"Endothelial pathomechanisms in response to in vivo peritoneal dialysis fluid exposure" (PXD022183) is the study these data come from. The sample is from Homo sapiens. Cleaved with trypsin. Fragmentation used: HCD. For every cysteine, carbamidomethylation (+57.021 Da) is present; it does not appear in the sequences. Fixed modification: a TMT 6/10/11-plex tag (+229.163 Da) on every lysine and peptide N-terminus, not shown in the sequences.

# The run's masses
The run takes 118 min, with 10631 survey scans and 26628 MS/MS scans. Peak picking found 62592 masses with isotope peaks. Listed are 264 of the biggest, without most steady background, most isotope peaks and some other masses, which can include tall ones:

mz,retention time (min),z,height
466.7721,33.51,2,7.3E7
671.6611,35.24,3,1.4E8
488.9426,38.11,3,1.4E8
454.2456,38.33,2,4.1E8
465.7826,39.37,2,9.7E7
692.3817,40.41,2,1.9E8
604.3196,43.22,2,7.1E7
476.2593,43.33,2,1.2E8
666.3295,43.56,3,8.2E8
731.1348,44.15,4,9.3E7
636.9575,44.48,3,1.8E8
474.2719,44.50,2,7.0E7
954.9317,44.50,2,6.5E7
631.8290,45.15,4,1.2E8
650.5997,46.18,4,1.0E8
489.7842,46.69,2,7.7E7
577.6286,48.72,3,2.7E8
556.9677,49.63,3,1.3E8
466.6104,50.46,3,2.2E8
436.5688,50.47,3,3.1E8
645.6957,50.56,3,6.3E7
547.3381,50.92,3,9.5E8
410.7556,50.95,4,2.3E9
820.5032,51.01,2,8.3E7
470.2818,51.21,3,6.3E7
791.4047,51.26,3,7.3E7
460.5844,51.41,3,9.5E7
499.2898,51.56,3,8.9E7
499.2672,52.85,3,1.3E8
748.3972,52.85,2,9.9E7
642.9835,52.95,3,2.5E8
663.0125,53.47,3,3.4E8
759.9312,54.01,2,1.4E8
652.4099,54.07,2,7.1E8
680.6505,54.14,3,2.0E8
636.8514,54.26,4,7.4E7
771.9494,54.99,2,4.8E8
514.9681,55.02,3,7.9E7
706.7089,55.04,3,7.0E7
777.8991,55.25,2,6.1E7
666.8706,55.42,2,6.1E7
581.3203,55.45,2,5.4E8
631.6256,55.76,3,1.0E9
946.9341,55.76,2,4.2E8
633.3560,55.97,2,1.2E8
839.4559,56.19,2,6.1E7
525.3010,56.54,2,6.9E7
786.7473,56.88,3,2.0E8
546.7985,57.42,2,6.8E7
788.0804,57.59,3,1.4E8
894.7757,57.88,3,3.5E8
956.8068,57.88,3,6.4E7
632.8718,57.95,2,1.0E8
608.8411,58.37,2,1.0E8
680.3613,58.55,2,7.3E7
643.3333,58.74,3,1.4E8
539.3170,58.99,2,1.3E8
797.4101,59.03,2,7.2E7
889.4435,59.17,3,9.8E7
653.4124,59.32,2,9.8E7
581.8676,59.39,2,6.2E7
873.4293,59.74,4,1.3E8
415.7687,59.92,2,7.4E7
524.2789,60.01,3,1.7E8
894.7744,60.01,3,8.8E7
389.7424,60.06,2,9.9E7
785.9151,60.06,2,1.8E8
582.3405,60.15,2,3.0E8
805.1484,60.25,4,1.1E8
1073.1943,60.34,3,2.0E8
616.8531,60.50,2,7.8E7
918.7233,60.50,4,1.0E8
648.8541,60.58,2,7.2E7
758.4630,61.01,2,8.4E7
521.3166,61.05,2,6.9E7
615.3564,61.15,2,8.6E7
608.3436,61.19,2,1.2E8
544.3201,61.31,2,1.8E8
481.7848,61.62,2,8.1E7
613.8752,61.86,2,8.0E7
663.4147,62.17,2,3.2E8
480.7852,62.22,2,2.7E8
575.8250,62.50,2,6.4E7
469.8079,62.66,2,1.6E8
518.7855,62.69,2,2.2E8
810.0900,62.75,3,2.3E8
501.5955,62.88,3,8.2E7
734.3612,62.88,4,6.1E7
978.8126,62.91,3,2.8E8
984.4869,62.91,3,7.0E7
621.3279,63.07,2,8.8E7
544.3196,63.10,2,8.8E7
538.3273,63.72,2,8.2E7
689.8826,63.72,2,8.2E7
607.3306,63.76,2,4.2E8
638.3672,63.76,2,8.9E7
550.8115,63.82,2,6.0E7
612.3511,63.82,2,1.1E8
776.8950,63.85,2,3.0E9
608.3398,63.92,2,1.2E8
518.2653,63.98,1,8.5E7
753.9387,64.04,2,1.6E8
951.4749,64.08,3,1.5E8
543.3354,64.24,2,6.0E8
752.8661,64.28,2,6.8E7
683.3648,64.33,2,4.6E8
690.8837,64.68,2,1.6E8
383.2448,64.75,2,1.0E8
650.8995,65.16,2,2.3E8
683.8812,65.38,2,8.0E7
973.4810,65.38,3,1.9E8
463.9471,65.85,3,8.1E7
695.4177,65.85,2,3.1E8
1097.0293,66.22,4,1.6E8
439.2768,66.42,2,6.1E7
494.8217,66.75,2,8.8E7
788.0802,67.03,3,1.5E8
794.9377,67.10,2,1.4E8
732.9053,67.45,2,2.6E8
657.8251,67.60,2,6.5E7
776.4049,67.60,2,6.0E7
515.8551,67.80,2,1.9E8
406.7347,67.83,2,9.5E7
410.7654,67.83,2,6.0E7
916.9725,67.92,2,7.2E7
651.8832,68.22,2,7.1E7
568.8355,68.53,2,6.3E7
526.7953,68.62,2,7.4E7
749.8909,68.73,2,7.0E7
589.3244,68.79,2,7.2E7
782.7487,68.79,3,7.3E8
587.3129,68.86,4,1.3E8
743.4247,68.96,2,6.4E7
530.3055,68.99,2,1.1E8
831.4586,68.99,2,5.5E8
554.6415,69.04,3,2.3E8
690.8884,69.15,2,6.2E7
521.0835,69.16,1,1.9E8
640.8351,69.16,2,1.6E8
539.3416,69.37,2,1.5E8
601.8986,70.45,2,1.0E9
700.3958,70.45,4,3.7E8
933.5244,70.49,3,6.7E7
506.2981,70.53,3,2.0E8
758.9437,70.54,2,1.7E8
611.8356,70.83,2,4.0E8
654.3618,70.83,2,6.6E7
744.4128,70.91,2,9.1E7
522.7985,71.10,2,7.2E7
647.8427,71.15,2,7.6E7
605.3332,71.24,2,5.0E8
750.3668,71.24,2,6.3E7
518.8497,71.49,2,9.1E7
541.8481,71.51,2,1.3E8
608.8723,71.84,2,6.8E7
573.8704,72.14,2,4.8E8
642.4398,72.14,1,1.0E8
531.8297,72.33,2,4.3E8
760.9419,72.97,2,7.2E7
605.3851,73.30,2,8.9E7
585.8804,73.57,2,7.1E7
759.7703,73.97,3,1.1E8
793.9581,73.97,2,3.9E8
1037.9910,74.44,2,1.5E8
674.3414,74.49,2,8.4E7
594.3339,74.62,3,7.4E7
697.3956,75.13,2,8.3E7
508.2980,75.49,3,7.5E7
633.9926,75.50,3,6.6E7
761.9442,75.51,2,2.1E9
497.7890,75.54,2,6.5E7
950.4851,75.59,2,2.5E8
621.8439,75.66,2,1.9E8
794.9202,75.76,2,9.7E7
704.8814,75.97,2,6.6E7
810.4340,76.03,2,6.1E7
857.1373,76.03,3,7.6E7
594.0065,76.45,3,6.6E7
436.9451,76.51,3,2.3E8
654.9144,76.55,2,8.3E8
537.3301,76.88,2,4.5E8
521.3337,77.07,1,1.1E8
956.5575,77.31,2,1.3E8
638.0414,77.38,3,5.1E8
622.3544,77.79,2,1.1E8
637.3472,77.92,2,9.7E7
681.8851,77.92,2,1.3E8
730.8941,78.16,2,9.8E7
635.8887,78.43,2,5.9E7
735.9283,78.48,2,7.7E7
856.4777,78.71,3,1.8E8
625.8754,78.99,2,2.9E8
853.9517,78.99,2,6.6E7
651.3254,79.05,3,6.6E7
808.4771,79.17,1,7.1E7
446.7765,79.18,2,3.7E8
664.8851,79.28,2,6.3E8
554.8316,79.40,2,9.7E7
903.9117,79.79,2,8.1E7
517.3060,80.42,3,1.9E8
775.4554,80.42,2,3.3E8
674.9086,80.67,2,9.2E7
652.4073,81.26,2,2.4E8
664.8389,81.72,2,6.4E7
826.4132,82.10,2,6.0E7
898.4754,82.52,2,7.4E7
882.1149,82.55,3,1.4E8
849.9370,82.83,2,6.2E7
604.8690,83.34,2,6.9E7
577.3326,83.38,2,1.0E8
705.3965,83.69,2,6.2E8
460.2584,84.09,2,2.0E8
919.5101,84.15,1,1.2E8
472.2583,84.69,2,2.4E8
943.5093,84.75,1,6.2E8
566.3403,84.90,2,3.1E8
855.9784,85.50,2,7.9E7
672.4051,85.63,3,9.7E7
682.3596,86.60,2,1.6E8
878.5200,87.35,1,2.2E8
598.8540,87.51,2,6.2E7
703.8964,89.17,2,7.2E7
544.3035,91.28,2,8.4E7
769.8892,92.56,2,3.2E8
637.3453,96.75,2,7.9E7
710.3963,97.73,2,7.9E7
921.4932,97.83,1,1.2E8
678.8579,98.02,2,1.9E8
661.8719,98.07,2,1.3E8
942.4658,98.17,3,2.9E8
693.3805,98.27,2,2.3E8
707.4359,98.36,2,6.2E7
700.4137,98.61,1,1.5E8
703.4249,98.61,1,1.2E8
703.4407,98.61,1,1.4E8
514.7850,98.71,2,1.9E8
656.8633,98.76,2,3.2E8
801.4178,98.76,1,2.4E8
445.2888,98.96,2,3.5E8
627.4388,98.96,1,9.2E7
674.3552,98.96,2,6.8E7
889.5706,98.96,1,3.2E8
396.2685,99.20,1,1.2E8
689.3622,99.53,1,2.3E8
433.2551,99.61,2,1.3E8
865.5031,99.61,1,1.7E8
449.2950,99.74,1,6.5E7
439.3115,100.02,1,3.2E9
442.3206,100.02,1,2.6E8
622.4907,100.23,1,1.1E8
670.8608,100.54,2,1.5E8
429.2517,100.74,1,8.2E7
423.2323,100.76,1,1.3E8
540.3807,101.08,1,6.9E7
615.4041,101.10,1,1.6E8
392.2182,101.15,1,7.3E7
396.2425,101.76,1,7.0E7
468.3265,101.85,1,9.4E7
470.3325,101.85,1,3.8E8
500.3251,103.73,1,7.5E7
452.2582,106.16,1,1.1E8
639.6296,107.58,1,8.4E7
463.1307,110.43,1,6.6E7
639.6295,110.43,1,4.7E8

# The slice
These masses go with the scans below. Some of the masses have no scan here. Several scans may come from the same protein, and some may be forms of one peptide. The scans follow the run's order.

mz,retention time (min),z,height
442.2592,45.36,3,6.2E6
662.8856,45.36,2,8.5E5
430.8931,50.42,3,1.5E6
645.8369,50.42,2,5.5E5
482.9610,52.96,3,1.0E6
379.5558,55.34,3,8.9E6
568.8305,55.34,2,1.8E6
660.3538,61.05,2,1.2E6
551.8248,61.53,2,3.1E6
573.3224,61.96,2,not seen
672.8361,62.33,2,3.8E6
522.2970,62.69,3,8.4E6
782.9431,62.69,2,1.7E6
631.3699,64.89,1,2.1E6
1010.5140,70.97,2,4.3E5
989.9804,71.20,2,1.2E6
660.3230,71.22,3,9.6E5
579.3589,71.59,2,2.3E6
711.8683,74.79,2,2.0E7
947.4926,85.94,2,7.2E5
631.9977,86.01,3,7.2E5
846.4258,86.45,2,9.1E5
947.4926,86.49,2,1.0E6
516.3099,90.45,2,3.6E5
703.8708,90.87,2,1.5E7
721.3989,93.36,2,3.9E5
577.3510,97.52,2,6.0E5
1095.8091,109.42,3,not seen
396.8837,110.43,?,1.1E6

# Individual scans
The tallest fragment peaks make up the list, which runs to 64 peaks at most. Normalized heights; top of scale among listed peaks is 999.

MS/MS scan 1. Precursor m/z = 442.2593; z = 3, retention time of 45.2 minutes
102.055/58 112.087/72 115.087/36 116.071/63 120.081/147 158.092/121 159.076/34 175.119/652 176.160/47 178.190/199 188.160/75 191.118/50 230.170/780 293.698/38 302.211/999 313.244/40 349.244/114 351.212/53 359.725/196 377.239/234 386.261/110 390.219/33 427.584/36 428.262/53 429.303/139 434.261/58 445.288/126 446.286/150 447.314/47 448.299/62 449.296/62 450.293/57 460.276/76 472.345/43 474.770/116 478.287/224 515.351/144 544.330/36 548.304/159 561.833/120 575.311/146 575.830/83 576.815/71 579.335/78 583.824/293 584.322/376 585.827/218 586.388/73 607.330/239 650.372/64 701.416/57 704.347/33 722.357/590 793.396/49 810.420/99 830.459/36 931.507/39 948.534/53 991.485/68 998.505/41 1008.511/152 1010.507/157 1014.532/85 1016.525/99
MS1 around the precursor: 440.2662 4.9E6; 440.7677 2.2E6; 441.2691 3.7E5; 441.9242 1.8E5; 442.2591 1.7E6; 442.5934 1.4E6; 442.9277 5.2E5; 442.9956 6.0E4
Ion assignments:
ion	m/z
immonium E	102.055
immonium R-NH3	112.087
immonium F	120.081
y1-NH3	158.092
y1	175.119
tag ion	230.170
y3-NH3²⁺	293.698
y3²⁺	302.211
a1	349.244
y4-NH3²⁺	351.212
y4²⁺	359.725
b1	377.239
int(AK)	429.303
a2	450.293
b2-H2O	460.276
y6²⁺	474.770
b2	478.287
y2-NH3	515.351
int(DAK)	544.330
b6²⁺	575.830
a3	579.335
y3-NH3	586.388
b3	607.330
y4-NH3	701.416
b4-H2O	704.347
b4	722.357
b5	793.396
y5-NH3	830.459
y6-NH3	931.507
y6	948.534
Assignment: FTEDAKR, probability 99%
Protein: Alpha-1-antichymotrypsin (SERPINA3, P01011)

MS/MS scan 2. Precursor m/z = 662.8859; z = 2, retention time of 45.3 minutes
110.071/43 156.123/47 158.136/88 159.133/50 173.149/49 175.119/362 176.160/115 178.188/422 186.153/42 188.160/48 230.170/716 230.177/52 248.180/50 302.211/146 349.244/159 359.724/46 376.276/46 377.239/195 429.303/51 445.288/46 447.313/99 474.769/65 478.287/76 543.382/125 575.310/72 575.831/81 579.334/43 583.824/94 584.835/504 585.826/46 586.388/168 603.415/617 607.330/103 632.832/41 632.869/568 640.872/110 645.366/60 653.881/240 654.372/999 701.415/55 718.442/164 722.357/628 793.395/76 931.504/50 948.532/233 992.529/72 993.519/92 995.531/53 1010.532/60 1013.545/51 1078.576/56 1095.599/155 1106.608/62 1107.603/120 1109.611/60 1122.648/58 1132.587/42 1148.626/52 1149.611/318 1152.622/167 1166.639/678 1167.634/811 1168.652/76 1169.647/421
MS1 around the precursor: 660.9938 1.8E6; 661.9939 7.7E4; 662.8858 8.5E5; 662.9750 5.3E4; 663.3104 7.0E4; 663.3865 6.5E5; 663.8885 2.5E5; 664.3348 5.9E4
The same neutral mass as scan 1, in a different charge state and at about the same time. Recurring here: that scan's b3, b4, b5, b6²⁺, y1, y4²⁺, y6 and y6²⁺.
Ion assignments:
ion	m/z
y1	175.119
tag ion	230.170
a1	349.244
y4²⁺	359.724
b1	377.239
y6²⁺	474.769
b2	478.287
b6²⁺	575.831
a3	579.334
y3-NH3	586.388
y3	603.415
b3	607.330
precursor-H2O²⁺	653.881
precursor-NH3²⁺	654.372
y4-NH3	701.415
y4	718.442
b4	722.357
b5	793.395
y6-NH3	931.504
y6	948.532
Assignment: FTEDAKR, probability 98%
Protein: Alpha-1-antichymotrypsin (SERPINA3, P01011)

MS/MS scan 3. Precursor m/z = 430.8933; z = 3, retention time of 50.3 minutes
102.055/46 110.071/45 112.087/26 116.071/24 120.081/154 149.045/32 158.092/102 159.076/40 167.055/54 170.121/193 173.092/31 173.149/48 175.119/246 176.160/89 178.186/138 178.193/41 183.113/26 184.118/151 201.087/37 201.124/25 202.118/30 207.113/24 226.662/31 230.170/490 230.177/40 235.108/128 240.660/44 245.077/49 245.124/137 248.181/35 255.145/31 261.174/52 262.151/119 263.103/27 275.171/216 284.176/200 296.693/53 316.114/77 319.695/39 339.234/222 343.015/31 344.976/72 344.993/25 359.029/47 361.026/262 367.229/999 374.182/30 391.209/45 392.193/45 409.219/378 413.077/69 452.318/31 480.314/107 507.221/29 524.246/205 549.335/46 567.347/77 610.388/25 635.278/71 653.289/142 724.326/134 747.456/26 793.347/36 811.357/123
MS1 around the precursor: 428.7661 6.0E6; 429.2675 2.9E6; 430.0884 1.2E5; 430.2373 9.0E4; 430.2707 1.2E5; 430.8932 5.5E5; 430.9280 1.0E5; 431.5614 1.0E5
Ion assignments:
ion	m/z
immonium E	102.055
immonium H	110.071
immonium R-NH3	112.087
immonium F	120.081
y1-NH3	158.092
int(SA)	159.076
int(AE-CO)	173.092
y1	175.119
int(LS-H2O)	183.113
b1²⁺	184.118
int(AE)	201.087
int(LS)	201.124
int(FS-CO)	207.113
tag ion	230.170
int(FS)	235.108
b2²⁺	240.660
int(ED)	245.077
y2-NH3	245.124
y2	262.151
int(DF)	263.103
b3-H2O²⁺	275.171
b3²⁺	284.176
int(AED)	316.114
b4²⁺	319.695
a1	339.234
b1	367.229
y3-H2O	391.209
y3-NH3	392.193
y3	409.219
a2	452.318
b2	480.314
y4-NH3	507.221
y4	524.246
b3-H2O	549.335
b3	567.347
y5-H2O	635.278
y5	653.289
y6	724.326
y7-H2O	793.347
y7	811.357
Assignment: HLSAEDFSR, probability 99%
Protein: Dematin (DMTN, Q08495)

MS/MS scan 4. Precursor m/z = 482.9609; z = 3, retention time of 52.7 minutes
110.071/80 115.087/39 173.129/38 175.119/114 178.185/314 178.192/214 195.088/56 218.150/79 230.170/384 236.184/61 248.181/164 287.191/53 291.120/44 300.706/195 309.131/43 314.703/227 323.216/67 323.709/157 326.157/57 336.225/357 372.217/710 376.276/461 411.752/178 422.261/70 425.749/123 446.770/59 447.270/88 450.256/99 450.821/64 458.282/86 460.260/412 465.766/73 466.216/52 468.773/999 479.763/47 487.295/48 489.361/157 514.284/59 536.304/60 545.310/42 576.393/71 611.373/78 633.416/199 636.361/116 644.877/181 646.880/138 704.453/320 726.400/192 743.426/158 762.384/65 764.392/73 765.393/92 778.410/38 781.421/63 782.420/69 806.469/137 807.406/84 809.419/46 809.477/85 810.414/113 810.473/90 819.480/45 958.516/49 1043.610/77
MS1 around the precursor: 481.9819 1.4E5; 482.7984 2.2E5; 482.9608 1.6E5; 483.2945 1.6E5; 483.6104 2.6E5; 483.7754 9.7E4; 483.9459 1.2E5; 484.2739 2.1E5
Ion assignments:
ion	m/z
tag ion	230.170
b3²⁺	314.703
b4²⁺	372.217
y1	376.276
b7²⁺	479.763
y2	489.361
b8²⁺	536.304
y3	576.393
b3-NH3	611.373
y4	633.416
y5	704.453
b4-NH3	726.400
b4	743.426
y6	819.480
b7	958.516
Assignment: RLEN(+0.98)AGSLK, probability 99%
Protein: Myosin light chain kinase, smooth muscle (MYLK, Q15746)

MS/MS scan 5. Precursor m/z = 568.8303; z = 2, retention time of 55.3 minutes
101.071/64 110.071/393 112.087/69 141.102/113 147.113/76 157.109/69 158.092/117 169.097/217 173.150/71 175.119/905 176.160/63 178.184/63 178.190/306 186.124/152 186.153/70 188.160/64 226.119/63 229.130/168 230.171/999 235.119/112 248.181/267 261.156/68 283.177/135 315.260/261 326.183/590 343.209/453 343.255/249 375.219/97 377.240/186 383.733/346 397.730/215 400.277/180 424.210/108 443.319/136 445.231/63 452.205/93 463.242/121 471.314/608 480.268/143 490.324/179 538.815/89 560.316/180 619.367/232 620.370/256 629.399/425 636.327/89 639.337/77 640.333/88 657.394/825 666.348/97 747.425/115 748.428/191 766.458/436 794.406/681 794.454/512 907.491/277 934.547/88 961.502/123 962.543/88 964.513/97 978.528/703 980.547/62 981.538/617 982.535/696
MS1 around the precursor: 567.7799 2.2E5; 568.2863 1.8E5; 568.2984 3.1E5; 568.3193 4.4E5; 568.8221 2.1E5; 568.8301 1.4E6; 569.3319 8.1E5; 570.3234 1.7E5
Ion assignments:
ion	m/z
immonium H	110.071
immonium R-NH3	112.087
int(PA-CO)	141.102
y1-H2O	157.109
y1-NH3	158.092
int(PA)	169.097
y1	175.119
y2-NH3	229.130
tag ion	230.171
int(HP)	235.119
a1	315.260
y3-NH3	326.183
y3	343.209
b1	343.255
b5²⁺	397.730
b2	400.277
a3	443.319
int(GAWH)	452.205
y4-NH3	463.242
b3	471.314
y4	480.268
precursor-NH3²⁺	560.316
a4	629.399
b4	657.394
y5	666.348
a5	766.458
y7	794.406
b5	794.454
a7	934.547
b7	962.543
Assignment: IGAWHPAR, probability 99%
Protein: Large ribosomal subunit protein uL3 (RPL3, P39023) (or a close relative)

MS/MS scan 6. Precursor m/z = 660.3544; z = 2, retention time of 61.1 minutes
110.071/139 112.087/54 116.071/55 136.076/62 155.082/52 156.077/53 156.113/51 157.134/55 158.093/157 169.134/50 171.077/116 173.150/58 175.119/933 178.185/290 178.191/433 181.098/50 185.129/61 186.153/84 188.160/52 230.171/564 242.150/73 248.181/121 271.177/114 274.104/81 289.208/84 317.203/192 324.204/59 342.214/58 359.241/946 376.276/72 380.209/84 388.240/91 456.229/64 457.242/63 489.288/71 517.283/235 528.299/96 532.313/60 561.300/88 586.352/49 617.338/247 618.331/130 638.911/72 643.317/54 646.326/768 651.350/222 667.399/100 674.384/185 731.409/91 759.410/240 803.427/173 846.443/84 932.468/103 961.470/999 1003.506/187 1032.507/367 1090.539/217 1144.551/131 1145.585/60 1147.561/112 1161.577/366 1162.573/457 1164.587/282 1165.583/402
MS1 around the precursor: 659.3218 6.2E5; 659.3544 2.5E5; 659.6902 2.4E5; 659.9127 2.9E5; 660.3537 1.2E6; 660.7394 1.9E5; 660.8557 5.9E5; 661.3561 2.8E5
Ion assignments:
ion	m/z
immonium R-NH3	112.087
int(AI-CO)	157.134
y1-NH3	158.093
y1	175.119
int(AI)	185.129
tag ion	230.171
y2-NH3	271.177
int(SDA)	274.104
a1	289.208
b1	317.203
y3-NH3	342.214
y3	359.241
b2	388.240
y4-NH3	457.242
a3	489.288
b3	517.283
y5	561.300
a4	618.331
b4	646.326
precursor-H2O²⁺	651.350
y6	674.384
b5	759.410
y7	803.427
b6	846.443
y8	932.468
b7	961.470
y9	1003.506
b8	1032.507
b9	1145.585
Assignment: SAEEISDAIR, probability 99%
Protein: Cytoplasmic dynein 1 heavy chain 1 (DYNC1H1, Q14204)

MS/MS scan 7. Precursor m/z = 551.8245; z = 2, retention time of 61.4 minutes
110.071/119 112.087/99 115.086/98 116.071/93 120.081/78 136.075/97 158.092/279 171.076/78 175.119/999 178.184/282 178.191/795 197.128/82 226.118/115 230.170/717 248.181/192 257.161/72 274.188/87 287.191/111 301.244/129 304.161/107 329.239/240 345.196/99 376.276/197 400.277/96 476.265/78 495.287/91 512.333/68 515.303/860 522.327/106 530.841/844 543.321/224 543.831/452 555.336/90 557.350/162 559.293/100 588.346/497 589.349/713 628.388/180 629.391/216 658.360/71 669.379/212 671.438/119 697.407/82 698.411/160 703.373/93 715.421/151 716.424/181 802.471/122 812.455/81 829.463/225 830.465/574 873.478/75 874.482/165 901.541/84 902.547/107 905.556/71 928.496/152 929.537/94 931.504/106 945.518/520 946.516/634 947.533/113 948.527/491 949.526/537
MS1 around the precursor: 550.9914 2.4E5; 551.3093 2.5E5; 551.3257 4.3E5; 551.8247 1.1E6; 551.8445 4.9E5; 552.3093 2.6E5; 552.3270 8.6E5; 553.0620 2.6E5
Ion assignments:
ion	m/z
immonium R-NH3	112.087
y1-NH3	158.092
y1	175.119
tag ion	230.170
y2-NH3	257.161
y2	274.188
b1	287.191
b2	400.277
b3	515.303
y5	588.346
b4	628.388
b5-H2O	697.407
y6	703.373
b5	715.421
b6	829.463
Assignment: GLDISNVR, probability 99%
Protein: ATP-dependent RNA helicase DDX3Y (DDX3Y, O15523)

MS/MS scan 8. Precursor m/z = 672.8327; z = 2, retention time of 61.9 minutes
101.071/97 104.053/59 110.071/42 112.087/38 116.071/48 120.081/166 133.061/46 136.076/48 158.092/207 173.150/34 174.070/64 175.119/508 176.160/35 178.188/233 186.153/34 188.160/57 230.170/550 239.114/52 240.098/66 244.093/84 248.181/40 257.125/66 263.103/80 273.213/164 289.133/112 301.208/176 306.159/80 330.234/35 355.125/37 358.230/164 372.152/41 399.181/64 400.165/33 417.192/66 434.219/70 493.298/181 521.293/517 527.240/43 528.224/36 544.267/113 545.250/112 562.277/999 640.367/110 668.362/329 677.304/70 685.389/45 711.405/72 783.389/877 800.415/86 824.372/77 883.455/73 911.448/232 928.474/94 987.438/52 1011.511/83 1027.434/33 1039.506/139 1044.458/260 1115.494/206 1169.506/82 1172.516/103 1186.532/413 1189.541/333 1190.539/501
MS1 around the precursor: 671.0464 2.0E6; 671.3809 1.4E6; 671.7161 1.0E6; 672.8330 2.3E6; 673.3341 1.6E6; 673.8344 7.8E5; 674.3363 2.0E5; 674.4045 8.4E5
Ion assignments:
ion	m/z
immonium Q	101.071
immonium M	104.053
immonium R-NH3	112.087
immonium F	120.081
immonium Y	136.076
y1-NH3	158.092
y1	175.119
tag ion	230.170
int(DQ)	244.093
int(QQ)	257.125
int(FD)	263.103
a1	273.213
y2-NH3	289.133
b1	301.208
y2	306.159
a2	330.234
b2	358.230
int(DQQ)	372.152
y3-NH3	417.192
y3	434.219
a3	493.298
b3	521.293
y4-H2O	544.267
y4-NH3	545.250
y4	562.277
a4	640.367
b4	668.362
y5	677.304
b5	783.389
y6	824.372
a6	883.455
b6	911.448
y7	987.438
a7	1011.511
y8-NH3	1027.434
b7	1039.506
y8	1044.458
Assignment: AGYFDQQMR, probability 99%
Protein: Cytoplasmic dynein 1 heavy chain 1 (DYNC1H1, Q14204)

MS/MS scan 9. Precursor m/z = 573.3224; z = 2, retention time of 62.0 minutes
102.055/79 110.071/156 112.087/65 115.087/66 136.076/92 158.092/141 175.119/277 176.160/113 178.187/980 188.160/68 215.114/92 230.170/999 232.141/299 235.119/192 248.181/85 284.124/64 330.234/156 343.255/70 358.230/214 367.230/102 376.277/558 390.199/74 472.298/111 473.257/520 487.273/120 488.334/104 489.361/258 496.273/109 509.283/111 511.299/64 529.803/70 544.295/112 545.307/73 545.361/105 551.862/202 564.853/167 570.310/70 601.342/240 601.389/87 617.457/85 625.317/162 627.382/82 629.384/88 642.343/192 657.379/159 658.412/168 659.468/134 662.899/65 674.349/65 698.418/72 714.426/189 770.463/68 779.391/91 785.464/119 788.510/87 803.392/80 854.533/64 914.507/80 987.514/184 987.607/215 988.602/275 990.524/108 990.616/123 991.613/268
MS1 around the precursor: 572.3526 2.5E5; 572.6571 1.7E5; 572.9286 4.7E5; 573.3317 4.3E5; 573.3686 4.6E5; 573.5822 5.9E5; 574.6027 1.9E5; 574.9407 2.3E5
Ion assignments:
ion	m/z
immonium E	102.055
immonium R-NH3	112.087
y1-NH3	158.092
y1	175.119
y2-NH3	215.114
tag ion	230.170
y2	232.141
b1	343.255
b2	472.298
y5	545.307
b3	601.342
y6	674.349
b4	714.426
b5	785.464
y7	803.392
b6	914.507
Assignment: IEEIAEGR, probability 99%
Protein: Phosphatidylinositol-3,5-bisphosphate 3-phosphatase MTMR3 (MTMR3, Q13615)

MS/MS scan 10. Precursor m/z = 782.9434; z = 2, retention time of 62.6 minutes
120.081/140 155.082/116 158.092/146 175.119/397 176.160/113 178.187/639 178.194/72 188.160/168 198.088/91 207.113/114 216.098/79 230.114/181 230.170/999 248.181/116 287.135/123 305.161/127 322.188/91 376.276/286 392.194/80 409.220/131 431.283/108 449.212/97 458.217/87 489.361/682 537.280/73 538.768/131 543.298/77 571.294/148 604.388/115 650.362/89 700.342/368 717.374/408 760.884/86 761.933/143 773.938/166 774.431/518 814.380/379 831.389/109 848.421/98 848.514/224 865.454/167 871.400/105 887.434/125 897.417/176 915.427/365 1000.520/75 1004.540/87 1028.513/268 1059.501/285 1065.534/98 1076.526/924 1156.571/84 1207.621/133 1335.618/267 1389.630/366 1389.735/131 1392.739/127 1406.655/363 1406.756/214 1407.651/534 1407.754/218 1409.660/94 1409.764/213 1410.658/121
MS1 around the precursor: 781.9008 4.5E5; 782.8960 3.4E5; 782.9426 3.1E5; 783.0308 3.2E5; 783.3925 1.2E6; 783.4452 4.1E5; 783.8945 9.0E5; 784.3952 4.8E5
Ion assignments:
ion	m/z
tag ion	230.170
y1	376.276
y2	489.361
b7²⁺	538.768
y3	604.388
b4-NH3	700.342
b4	717.374
precursor-H2O²⁺	773.938
precursor-NH3²⁺	774.431
b5-NH3	831.389
b5	848.421
y5	848.514
b7-NH3	1059.501
b7	1076.526
Assignment: SREDMIDIK, probability 99%
Protein: Ras-related protein Rab-6A (RAB6A, P20340)

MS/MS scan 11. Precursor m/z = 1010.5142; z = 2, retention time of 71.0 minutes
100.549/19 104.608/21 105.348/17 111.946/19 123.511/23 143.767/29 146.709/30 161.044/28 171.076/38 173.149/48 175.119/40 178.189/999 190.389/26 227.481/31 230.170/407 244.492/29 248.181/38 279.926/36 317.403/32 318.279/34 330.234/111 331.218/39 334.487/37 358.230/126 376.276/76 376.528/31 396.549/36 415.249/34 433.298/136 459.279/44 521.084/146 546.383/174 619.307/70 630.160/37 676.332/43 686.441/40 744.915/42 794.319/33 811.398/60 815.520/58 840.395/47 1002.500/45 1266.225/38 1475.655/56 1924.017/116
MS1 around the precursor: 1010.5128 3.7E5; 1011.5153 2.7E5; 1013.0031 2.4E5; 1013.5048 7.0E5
Ion assignments:
ion	m/z
tag ion	230.170
a1	330.234
b1	358.230
y1	376.276
y2	433.298
b2	459.279
y3	546.383
b3	619.307
b4	676.332
Assignment: QTCGYTSGQFDLGK, probability 90%
Protein: LHFPL tetraspan subfamily member 6 protein (LHFPL6, Q9Y693)

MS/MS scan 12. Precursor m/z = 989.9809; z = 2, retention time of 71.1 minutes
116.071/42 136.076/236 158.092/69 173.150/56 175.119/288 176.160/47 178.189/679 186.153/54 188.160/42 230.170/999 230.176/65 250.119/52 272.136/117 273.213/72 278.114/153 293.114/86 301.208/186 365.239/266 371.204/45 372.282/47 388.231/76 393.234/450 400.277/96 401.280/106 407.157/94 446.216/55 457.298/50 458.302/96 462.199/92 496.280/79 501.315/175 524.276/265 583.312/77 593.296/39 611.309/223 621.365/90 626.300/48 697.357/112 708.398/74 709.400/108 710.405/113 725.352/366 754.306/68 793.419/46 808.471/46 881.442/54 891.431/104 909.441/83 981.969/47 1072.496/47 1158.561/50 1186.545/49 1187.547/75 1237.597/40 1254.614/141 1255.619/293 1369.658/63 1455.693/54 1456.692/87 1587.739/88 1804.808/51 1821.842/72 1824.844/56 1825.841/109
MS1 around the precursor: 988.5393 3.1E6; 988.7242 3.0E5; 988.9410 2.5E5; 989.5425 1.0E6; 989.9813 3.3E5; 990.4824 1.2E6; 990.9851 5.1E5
Ion assignments:
ion	m/z
immonium Y	136.076
y1-NH3	158.092
y1	175.119
tag ion	230.170
int(YN-CO)	250.119
y2-NH3	272.136
int(YN)	278.114
int(YE)	293.114
a1	365.239
y3-NH3	371.204
y3	388.231
b1	393.234
int(NYE)	407.157
int(NPSY)	462.199
a2	496.280
y4	501.315
b2	524.276
a3	583.312
b3-H2O	593.296
b3	611.309
a4	697.357
b4	725.352
int(PSYNYE)	754.306
y6	793.419
a6	881.442
b6-H2O	891.431
b6	909.441
b7	1072.496
b8	1186.545
y10-NH3	1237.597
y10	1254.614
y12	1455.693
y12+i	1456.692
Assignment: YMSNPSYNYEIVNR, probability 99%
Protein: Cytoplasmic dynein 1 heavy chain 1 (DYNC1H1, Q14204)

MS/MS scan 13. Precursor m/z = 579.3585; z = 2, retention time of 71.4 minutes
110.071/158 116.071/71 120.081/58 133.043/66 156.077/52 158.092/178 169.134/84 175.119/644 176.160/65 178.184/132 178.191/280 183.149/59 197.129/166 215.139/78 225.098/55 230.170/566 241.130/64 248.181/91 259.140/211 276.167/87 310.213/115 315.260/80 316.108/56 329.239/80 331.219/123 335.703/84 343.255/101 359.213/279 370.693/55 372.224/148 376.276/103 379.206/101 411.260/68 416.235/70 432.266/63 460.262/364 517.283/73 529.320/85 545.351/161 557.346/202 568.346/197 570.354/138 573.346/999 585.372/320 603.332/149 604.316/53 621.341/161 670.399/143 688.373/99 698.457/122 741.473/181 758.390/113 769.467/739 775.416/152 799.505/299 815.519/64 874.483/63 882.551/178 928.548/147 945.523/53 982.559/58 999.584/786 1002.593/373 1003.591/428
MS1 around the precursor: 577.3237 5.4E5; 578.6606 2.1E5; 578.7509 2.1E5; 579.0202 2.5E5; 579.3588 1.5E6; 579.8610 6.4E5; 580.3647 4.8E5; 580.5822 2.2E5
Ion assignments:
ion	m/z
y1-NH3	158.092
int(PV-CO)	169.134
y1	175.119
int(PV)	197.129
int(TL)	215.139
tag ion	230.170
y2-NH3	259.140
y2	276.167
int(LPV)	310.213
a1	331.219
b1	359.213
y3-NH3	372.224
int(TLPV)	411.260
a2	432.266
b2	460.262
a3	545.351
y5-NH3	568.346
precursor-H2O²⁺	570.354
b3	573.346
y5	585.372
b4	670.399
y6	698.457
a5	741.473
b5	769.467
y7	799.505
b6	882.551
Assignment: ETLPVLTR, probability 99%
Protein: Ubiquitin thioesterase OTU1 (YOD1, Q5VVQ6)

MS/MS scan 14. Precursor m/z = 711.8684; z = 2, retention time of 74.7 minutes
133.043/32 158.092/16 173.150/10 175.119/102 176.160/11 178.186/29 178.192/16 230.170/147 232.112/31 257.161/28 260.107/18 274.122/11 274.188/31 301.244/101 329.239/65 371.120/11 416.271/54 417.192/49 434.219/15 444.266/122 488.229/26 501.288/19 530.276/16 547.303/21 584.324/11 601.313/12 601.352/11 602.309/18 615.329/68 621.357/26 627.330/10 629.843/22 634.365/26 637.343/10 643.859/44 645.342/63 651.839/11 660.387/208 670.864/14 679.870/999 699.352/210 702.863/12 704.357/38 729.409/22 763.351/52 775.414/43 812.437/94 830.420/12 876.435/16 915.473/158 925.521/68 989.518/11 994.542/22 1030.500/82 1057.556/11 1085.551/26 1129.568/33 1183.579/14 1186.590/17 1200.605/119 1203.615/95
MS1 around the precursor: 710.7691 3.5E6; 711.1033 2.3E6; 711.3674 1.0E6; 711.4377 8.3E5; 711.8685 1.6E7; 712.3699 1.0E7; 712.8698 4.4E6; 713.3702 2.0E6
Ion assignments:
ion	m/z
immonium C(cam)	133.043
y1-NH3	158.092
y1	175.119
tag ion	230.170
y2-NH3	257.161
y2	274.188
a1	301.244
b1	329.239
a2	416.271
y3-NH3	417.192
y3	434.219
b2	444.266
b3	501.288
y4-NH3	530.276
y4	547.303
b4-CH4SO	584.324
y5	660.387
precursor-CH4SO²⁺	679.870
b5-CH4SO	699.352
precursor-H2O²⁺	702.863
b5	763.351
y6	775.414
b6-CH4SO	812.437
b6	876.435
y8-CH4SO	915.473
b7-CH4SO	925.521
b7	989.518
y9-CH4SO	1030.500
b8-CH4SO	1085.551
Assignment: VDGM(+15.99)DILCVR, probability 99%
Protein: Pyruvate dehydrogenase E1 component subunit alpha, somatic form, mitochondrial (PDHA1, P08559)

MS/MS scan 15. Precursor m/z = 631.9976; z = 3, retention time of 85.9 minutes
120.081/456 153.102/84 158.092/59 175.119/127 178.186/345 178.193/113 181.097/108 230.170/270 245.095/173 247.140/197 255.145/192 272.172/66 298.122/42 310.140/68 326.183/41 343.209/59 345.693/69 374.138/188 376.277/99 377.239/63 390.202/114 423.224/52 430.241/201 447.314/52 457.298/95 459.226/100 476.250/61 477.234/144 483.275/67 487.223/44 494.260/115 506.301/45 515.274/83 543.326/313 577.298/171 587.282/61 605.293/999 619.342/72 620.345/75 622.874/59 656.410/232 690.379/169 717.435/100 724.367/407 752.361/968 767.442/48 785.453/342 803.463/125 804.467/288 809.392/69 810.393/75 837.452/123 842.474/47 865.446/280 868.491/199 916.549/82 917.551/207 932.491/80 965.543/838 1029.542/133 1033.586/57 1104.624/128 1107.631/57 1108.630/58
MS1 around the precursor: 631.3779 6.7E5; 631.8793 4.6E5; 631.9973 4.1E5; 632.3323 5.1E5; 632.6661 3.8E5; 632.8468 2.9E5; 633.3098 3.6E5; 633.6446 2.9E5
Ion assignments:
ion	m/z
immonium F	120.081
y1-NH3	158.092
y1	175.119
tag ion	230.170
int(PM(+15.99))	245.095
y2-NH3	255.145
y2	272.172
y3-NH3	326.183
y3	343.209
int(PM(+15.99)E)	374.138
b1	390.202
y4	430.241
b2-H2O	459.226
int(SQFI)	476.250
b2	477.234
y9-CH4SO²⁺	483.275
int(IPM(+15.99)E)	487.223
y9²⁺	515.274
y5	543.326
a3	577.298
b3-H2O	587.282
b3	605.293
y6	656.410
a4	724.367
b4	752.361
y7-H2O	767.442
y7	785.453
a5	837.452
b5	865.446
y8-CH4SO	868.491
y8	932.491
y9-CH4SO	965.543
y9	1029.542
Assignment: CSQFIPM(+15.99)EIISAPR, probability 95%
Protein: Cytosolic 10-formyltetrahydrofolate dehydrogenase (ALDH1L1, O75891)

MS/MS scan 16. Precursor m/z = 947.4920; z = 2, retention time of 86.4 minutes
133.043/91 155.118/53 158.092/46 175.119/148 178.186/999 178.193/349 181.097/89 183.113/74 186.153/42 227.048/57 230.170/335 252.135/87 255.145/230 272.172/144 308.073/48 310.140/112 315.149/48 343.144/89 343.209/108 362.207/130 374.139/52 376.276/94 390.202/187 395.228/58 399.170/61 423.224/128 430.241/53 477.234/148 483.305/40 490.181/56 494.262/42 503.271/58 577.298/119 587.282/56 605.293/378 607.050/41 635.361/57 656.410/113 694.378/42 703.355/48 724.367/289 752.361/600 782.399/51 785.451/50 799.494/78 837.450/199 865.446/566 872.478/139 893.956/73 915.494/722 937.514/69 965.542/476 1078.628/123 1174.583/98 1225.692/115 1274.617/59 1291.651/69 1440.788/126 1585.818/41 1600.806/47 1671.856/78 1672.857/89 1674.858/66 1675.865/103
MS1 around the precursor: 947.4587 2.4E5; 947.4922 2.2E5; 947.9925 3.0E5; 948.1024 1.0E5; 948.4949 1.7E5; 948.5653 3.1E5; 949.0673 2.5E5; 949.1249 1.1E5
The same neutral mass as scan 15, at another charge and at about the same time. The peaks in common include scan 15's b4, b5, y1, y2, y3, y4, y6 and y7.
Ion assignments:
ion	m/z
immonium C(cam)	133.043
y1-NH3	158.092
y1	175.119
tag ion	230.170
y2-NH3	255.145
y2	272.172
y3	343.209
a1	362.207
int(PM(+15.99)E)	374.139
b1	390.202
y4	430.241
b2	477.234
a3	577.298
b3-H2O	587.282
b3	605.293
y6	656.410
a4	724.367
b4	752.361
y7	785.451
a5	837.450
b5	865.446
precursor-CH4SO²⁺	915.494
y9-CH4SO	965.542
y10-CH4SO	1078.628
b8-CH4SO	1174.583
y11-CH4SO	1225.692
y13-CH4SO	1440.788
Assignment: CSQFIPM(+15.99)EIISAPR, probability 80%; alternatively CSQFIP(+15.99)MEIISAPR, probability 15%
The peaks do not settle the modification site.
Protein: Cytosolic 10-formyltetrahydrofolate dehydrogenase (ALDH1L1, O75891)

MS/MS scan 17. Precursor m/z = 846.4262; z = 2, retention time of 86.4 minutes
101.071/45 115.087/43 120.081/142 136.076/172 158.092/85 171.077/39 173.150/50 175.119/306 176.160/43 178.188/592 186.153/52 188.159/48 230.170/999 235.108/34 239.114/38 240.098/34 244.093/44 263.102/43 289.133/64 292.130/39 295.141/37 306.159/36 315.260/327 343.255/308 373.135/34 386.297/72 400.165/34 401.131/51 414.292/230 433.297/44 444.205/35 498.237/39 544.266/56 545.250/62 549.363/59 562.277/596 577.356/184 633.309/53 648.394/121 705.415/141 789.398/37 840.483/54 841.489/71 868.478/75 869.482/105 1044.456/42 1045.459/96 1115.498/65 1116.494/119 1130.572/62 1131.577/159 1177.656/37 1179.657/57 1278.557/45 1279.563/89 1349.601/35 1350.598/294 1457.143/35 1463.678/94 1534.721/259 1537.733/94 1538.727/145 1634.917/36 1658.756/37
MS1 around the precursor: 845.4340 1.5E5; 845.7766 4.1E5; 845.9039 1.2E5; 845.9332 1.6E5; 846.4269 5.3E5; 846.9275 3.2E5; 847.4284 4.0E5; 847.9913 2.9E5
Compared with scan 8, this peptide measures about 347.19 Da heavier. The peaks in common include scan 8's y1, y2, y4 and y8. Shifted by that mass: that scan's b1 to 648.394 (b4 here), b2 to 705.415 (b5 here), b3 to 868.478 (b6 here), b5 to 1130.572 (b8 here).
Ion assignments:
ion	m/z
immonium Q	101.071
immonium F	120.081
immonium Y	136.076
y1-NH3	158.092
y1	175.119
tag ion	230.170
int(AY)	235.108
int(DQ)	244.093
int(FD)	263.102
y2-NH3	289.133
int(YAG)	292.130
y2	306.159
a1	315.260
b1	343.255
a2	386.297
b2	414.292
y4-H2O	544.266
y4-NH3	545.250
a3	549.363
y4	562.277
b3	577.356
b4	648.394
b5	705.415
a6	840.483
b6	868.478
y8	1044.456
y9	1115.498
b8	1130.572
y10	1278.557
y11	1349.601
Assignment: IAYAGYFDQQMR, probability 99%
Protein: Cytoplasmic dynein 1 heavy chain 1 (DYNC1H1, Q14204)

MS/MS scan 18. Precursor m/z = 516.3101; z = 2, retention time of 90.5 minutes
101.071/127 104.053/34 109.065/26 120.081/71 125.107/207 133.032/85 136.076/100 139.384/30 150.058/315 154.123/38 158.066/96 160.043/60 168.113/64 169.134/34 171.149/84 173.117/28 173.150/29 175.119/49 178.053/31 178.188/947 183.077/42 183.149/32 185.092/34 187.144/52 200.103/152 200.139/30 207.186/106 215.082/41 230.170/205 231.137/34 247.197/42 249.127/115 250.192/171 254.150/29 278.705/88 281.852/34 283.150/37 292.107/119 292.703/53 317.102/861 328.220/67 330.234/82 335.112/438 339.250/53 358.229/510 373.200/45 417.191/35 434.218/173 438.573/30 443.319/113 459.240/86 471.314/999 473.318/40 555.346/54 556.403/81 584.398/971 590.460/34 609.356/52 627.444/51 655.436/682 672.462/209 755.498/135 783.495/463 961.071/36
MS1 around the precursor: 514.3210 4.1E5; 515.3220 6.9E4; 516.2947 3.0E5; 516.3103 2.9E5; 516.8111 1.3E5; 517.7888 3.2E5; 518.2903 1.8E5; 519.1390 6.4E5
Ion assignments:
ion	m/z
immonium Q	101.071
immonium M	104.053
y1	150.058
int(AQ)	200.103
tag ion	230.170
y2	249.127
a1	330.234
b1	358.229
a2	443.319
b2	471.314
a3	556.403
b3	584.398
a4	627.444
b4	655.436
a5	755.498
b5	783.495
Assignment: QLIAQVM, probability 98%
Protein: Cytoplasmic dynein 1 heavy chain 1 (DYNC1H1, Q14204)

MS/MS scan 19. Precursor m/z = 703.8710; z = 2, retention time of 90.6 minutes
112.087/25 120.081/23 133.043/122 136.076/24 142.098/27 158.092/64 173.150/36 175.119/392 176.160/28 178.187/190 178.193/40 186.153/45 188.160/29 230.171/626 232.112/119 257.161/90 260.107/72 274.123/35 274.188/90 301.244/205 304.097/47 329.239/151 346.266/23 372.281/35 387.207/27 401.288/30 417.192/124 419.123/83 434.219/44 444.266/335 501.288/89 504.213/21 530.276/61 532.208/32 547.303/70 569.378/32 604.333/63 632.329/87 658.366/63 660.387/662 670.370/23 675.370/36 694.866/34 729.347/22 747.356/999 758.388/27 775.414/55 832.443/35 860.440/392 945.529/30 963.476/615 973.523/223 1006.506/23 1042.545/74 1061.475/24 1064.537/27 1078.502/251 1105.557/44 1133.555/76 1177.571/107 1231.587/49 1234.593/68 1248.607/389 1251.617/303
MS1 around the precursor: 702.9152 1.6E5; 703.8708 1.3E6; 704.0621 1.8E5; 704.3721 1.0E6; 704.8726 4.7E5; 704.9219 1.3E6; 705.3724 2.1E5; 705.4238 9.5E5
Against scan 14, this peptide measures about 15.99 Da lighter. The peaks in common include scan 14's b2, b3, y1, y2, y3, y4, y5 and y6. Shifted by that mass: scan 14's b5 to 747.356, b6 to 860.440, b7 to 973.523.
Ion assignments:
ion	m/z
immonium R-NH3	112.087
immonium C(cam)	133.043
y1-NH3	158.092
y1	175.119
tag ion	230.171
int(CV-CO)	232.112
y2-NH3	257.161
int(CV)	260.107
int(LC)	274.123
y2	274.188
a1	301.244
int(DGM)	304.097
b1	329.239
int(ILC)	387.207
y3-NH3	417.192
int(DGMD)	419.123
y3	434.219
b2	444.266
b3	501.288
y4-NH3	530.276
y4	547.303
a4	604.333
b4	632.329
y5	660.387
precursor-H2O²⁺	694.866
b5-H2O	729.347
b5	747.356
y6-NH3	758.388
y6	775.414
a6	832.443
b6	860.440
a7	945.529
y8	963.476
b7	973.523
y9-NH3	1061.475
y9	1078.502
a8	1105.557
b8	1133.555
Assignment: VDGMDILCVR, probability 99%
Protein: Pyruvate dehydrogenase E1 component subunit alpha, somatic form, mitochondrial (PDHA1, P08559)

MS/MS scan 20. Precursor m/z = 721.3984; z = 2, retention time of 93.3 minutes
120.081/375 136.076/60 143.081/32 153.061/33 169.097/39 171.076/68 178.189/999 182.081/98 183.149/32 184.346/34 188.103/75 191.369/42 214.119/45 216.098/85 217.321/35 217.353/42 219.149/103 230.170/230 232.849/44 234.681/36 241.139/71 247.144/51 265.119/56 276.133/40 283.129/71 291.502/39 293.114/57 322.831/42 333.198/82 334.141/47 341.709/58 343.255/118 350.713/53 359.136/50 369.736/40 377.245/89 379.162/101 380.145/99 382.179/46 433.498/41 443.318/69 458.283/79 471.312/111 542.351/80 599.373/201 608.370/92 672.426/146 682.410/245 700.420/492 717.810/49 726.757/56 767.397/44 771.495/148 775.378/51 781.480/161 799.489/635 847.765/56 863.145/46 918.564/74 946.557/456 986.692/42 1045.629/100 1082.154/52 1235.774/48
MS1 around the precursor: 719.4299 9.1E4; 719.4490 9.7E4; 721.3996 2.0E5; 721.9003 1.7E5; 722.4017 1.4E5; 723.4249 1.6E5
Ion assignments:
ion	m/z
immonium F	120.081
immonium Y	136.076
y1	182.081
int(NT-CO)	188.103
int(VN)	214.119
int(NT)	216.098
int(VF-CO)	219.149
tag ion	230.170
int(VF)	247.144
y2-H2O	265.119
y2	283.129
b1	343.255
y3-H2O	379.162
y3-NH3	380.145
a2	443.318
b2	471.312
b3	542.351
b4	599.373
a5	672.426
b5-H2O	682.410
b5	700.420
a6	771.495
b6-H2O	781.480
b6	799.489
a7	918.564
b7	946.557
b8	1045.629
Assignment: LQAGTVFVNTY, probability 99%
Protein: Cytosolic 10-formyltetrahydrofolate dehydrogenase (ALDH1L1, O75891)

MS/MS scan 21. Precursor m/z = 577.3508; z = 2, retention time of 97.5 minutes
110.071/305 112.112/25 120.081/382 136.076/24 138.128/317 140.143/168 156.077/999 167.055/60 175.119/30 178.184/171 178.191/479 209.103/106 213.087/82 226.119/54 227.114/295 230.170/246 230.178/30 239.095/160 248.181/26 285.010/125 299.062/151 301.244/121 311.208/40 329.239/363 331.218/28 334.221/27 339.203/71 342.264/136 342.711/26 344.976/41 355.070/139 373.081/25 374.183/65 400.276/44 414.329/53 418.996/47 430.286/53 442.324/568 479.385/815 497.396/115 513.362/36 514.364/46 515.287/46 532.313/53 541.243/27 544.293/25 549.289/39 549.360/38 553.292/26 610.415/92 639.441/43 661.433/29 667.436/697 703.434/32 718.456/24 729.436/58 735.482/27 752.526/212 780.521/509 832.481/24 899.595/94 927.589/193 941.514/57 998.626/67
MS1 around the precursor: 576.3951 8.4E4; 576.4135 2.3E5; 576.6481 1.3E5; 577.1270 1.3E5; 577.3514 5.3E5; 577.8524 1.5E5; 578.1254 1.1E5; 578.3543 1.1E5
Ion assignments:
ion	m/z
immonium H	110.071
immonium F	120.081
y1	156.077
y2-H2O	209.103
int(PAG)	226.119
y2	227.114
tag ion	230.170
a1	301.244
b1	329.239
int(LPAG)	339.203
y3	374.183
a2	414.329
b2	442.324
y5	544.293
b4	610.415
a5	639.441
b5	667.436
a6	752.526
b6	780.521
a7	899.595
b7	927.589
b8	998.626
Assignment: VLPAGLFAH, probability 99%
Protein: Carboxypeptidase N subunit 2 (CPN2, P22792)

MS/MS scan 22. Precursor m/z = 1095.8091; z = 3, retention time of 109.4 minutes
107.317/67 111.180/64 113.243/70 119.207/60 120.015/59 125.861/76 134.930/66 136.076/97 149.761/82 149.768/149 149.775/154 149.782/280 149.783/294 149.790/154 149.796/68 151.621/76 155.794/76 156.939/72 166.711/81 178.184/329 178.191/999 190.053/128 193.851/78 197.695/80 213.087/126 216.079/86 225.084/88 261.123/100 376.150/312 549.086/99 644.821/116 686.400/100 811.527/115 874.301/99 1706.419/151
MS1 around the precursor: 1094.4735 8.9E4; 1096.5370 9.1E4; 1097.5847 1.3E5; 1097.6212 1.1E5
Ion assignments: -
Assignment: not identified

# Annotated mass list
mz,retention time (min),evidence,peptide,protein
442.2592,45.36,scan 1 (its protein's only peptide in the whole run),FTEDAKR,SERPINA3 (rests on one peptide)
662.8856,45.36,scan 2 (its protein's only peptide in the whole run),FTEDAKR,SERPINA3 (rests on one peptide)
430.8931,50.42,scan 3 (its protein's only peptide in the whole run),HLSAEDFSR,DMTN (rests on one peptide)
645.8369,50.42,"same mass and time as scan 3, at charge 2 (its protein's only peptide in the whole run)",HLSAEDFSR,DMTN (rests on one peptide)
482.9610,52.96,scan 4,RLEN(+0.98)AGSLK,MYLK
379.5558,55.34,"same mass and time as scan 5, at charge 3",IGAWHPAR,RPL3 (or a close relative)
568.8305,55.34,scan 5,IGAWHPAR,RPL3 (or a close relative)
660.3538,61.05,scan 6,SAEEISDAIR,DYNC1H1
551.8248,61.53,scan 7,GLDISNVR,DDX3Y
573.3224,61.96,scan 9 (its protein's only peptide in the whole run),IEEIAEGR,MTMR3 (rests on one peptide)
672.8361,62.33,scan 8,AGYFDQQMR,DYNC1H1
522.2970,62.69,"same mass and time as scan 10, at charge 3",SREDMIDIK,RAB6A
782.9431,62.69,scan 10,SREDMIDIK,RAB6A
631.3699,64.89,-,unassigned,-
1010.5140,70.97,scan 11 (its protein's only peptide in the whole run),QTCGYTSGQFDLGK,LHFPL6 (rests on one peptide)
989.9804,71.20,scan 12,YMSNPSYNYEIVNR,DYNC1H1
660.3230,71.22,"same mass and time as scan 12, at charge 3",YMSNPSYNYEIVNR,DYNC1H1
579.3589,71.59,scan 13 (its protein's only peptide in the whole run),ETLPVLTR,YOD1 (rests on one peptide)
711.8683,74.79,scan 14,VDGM(+15.99)DILCVR,PDHA1
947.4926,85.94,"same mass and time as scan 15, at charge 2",CSQFIPM(+15.99)EIISAPR,ALDH1L1
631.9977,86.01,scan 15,CSQFIPM(+15.99)EIISAPR,ALDH1L1
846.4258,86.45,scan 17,IAYAGYFDQQMR,DYNC1H1
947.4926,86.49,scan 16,CSQFIPM(+15.99)EIISAPR (site uncertain),ALDH1L1
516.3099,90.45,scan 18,QLIAQVM,DYNC1H1
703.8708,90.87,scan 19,VDGMDILCVR,PDHA1
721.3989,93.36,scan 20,LQAGTVFVNTY,ALDH1L1
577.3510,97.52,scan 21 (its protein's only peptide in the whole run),VLPAGLFAH,CPN2 (rests on one peptide)
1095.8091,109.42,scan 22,unassigned,-
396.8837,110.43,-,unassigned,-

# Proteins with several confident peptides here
- Scans 6, 8, 12, 17 and 18: 5 peptides of Cytoplasmic dynein 1 heavy chain 1 (DYNC1H1, Q14204). These scans cover residues 2047-2053, 3355-3364, 3371-3384 and 3514-3525 of its 4646 residues.
- Scans 15, 16 and 20: 2 peptides of Cytosolic 10-formyltetrahydrofolate dehydrogenase (ALDH1L1, O75891). These scans cover residues 86-99 and 853-863 of its 902 residues.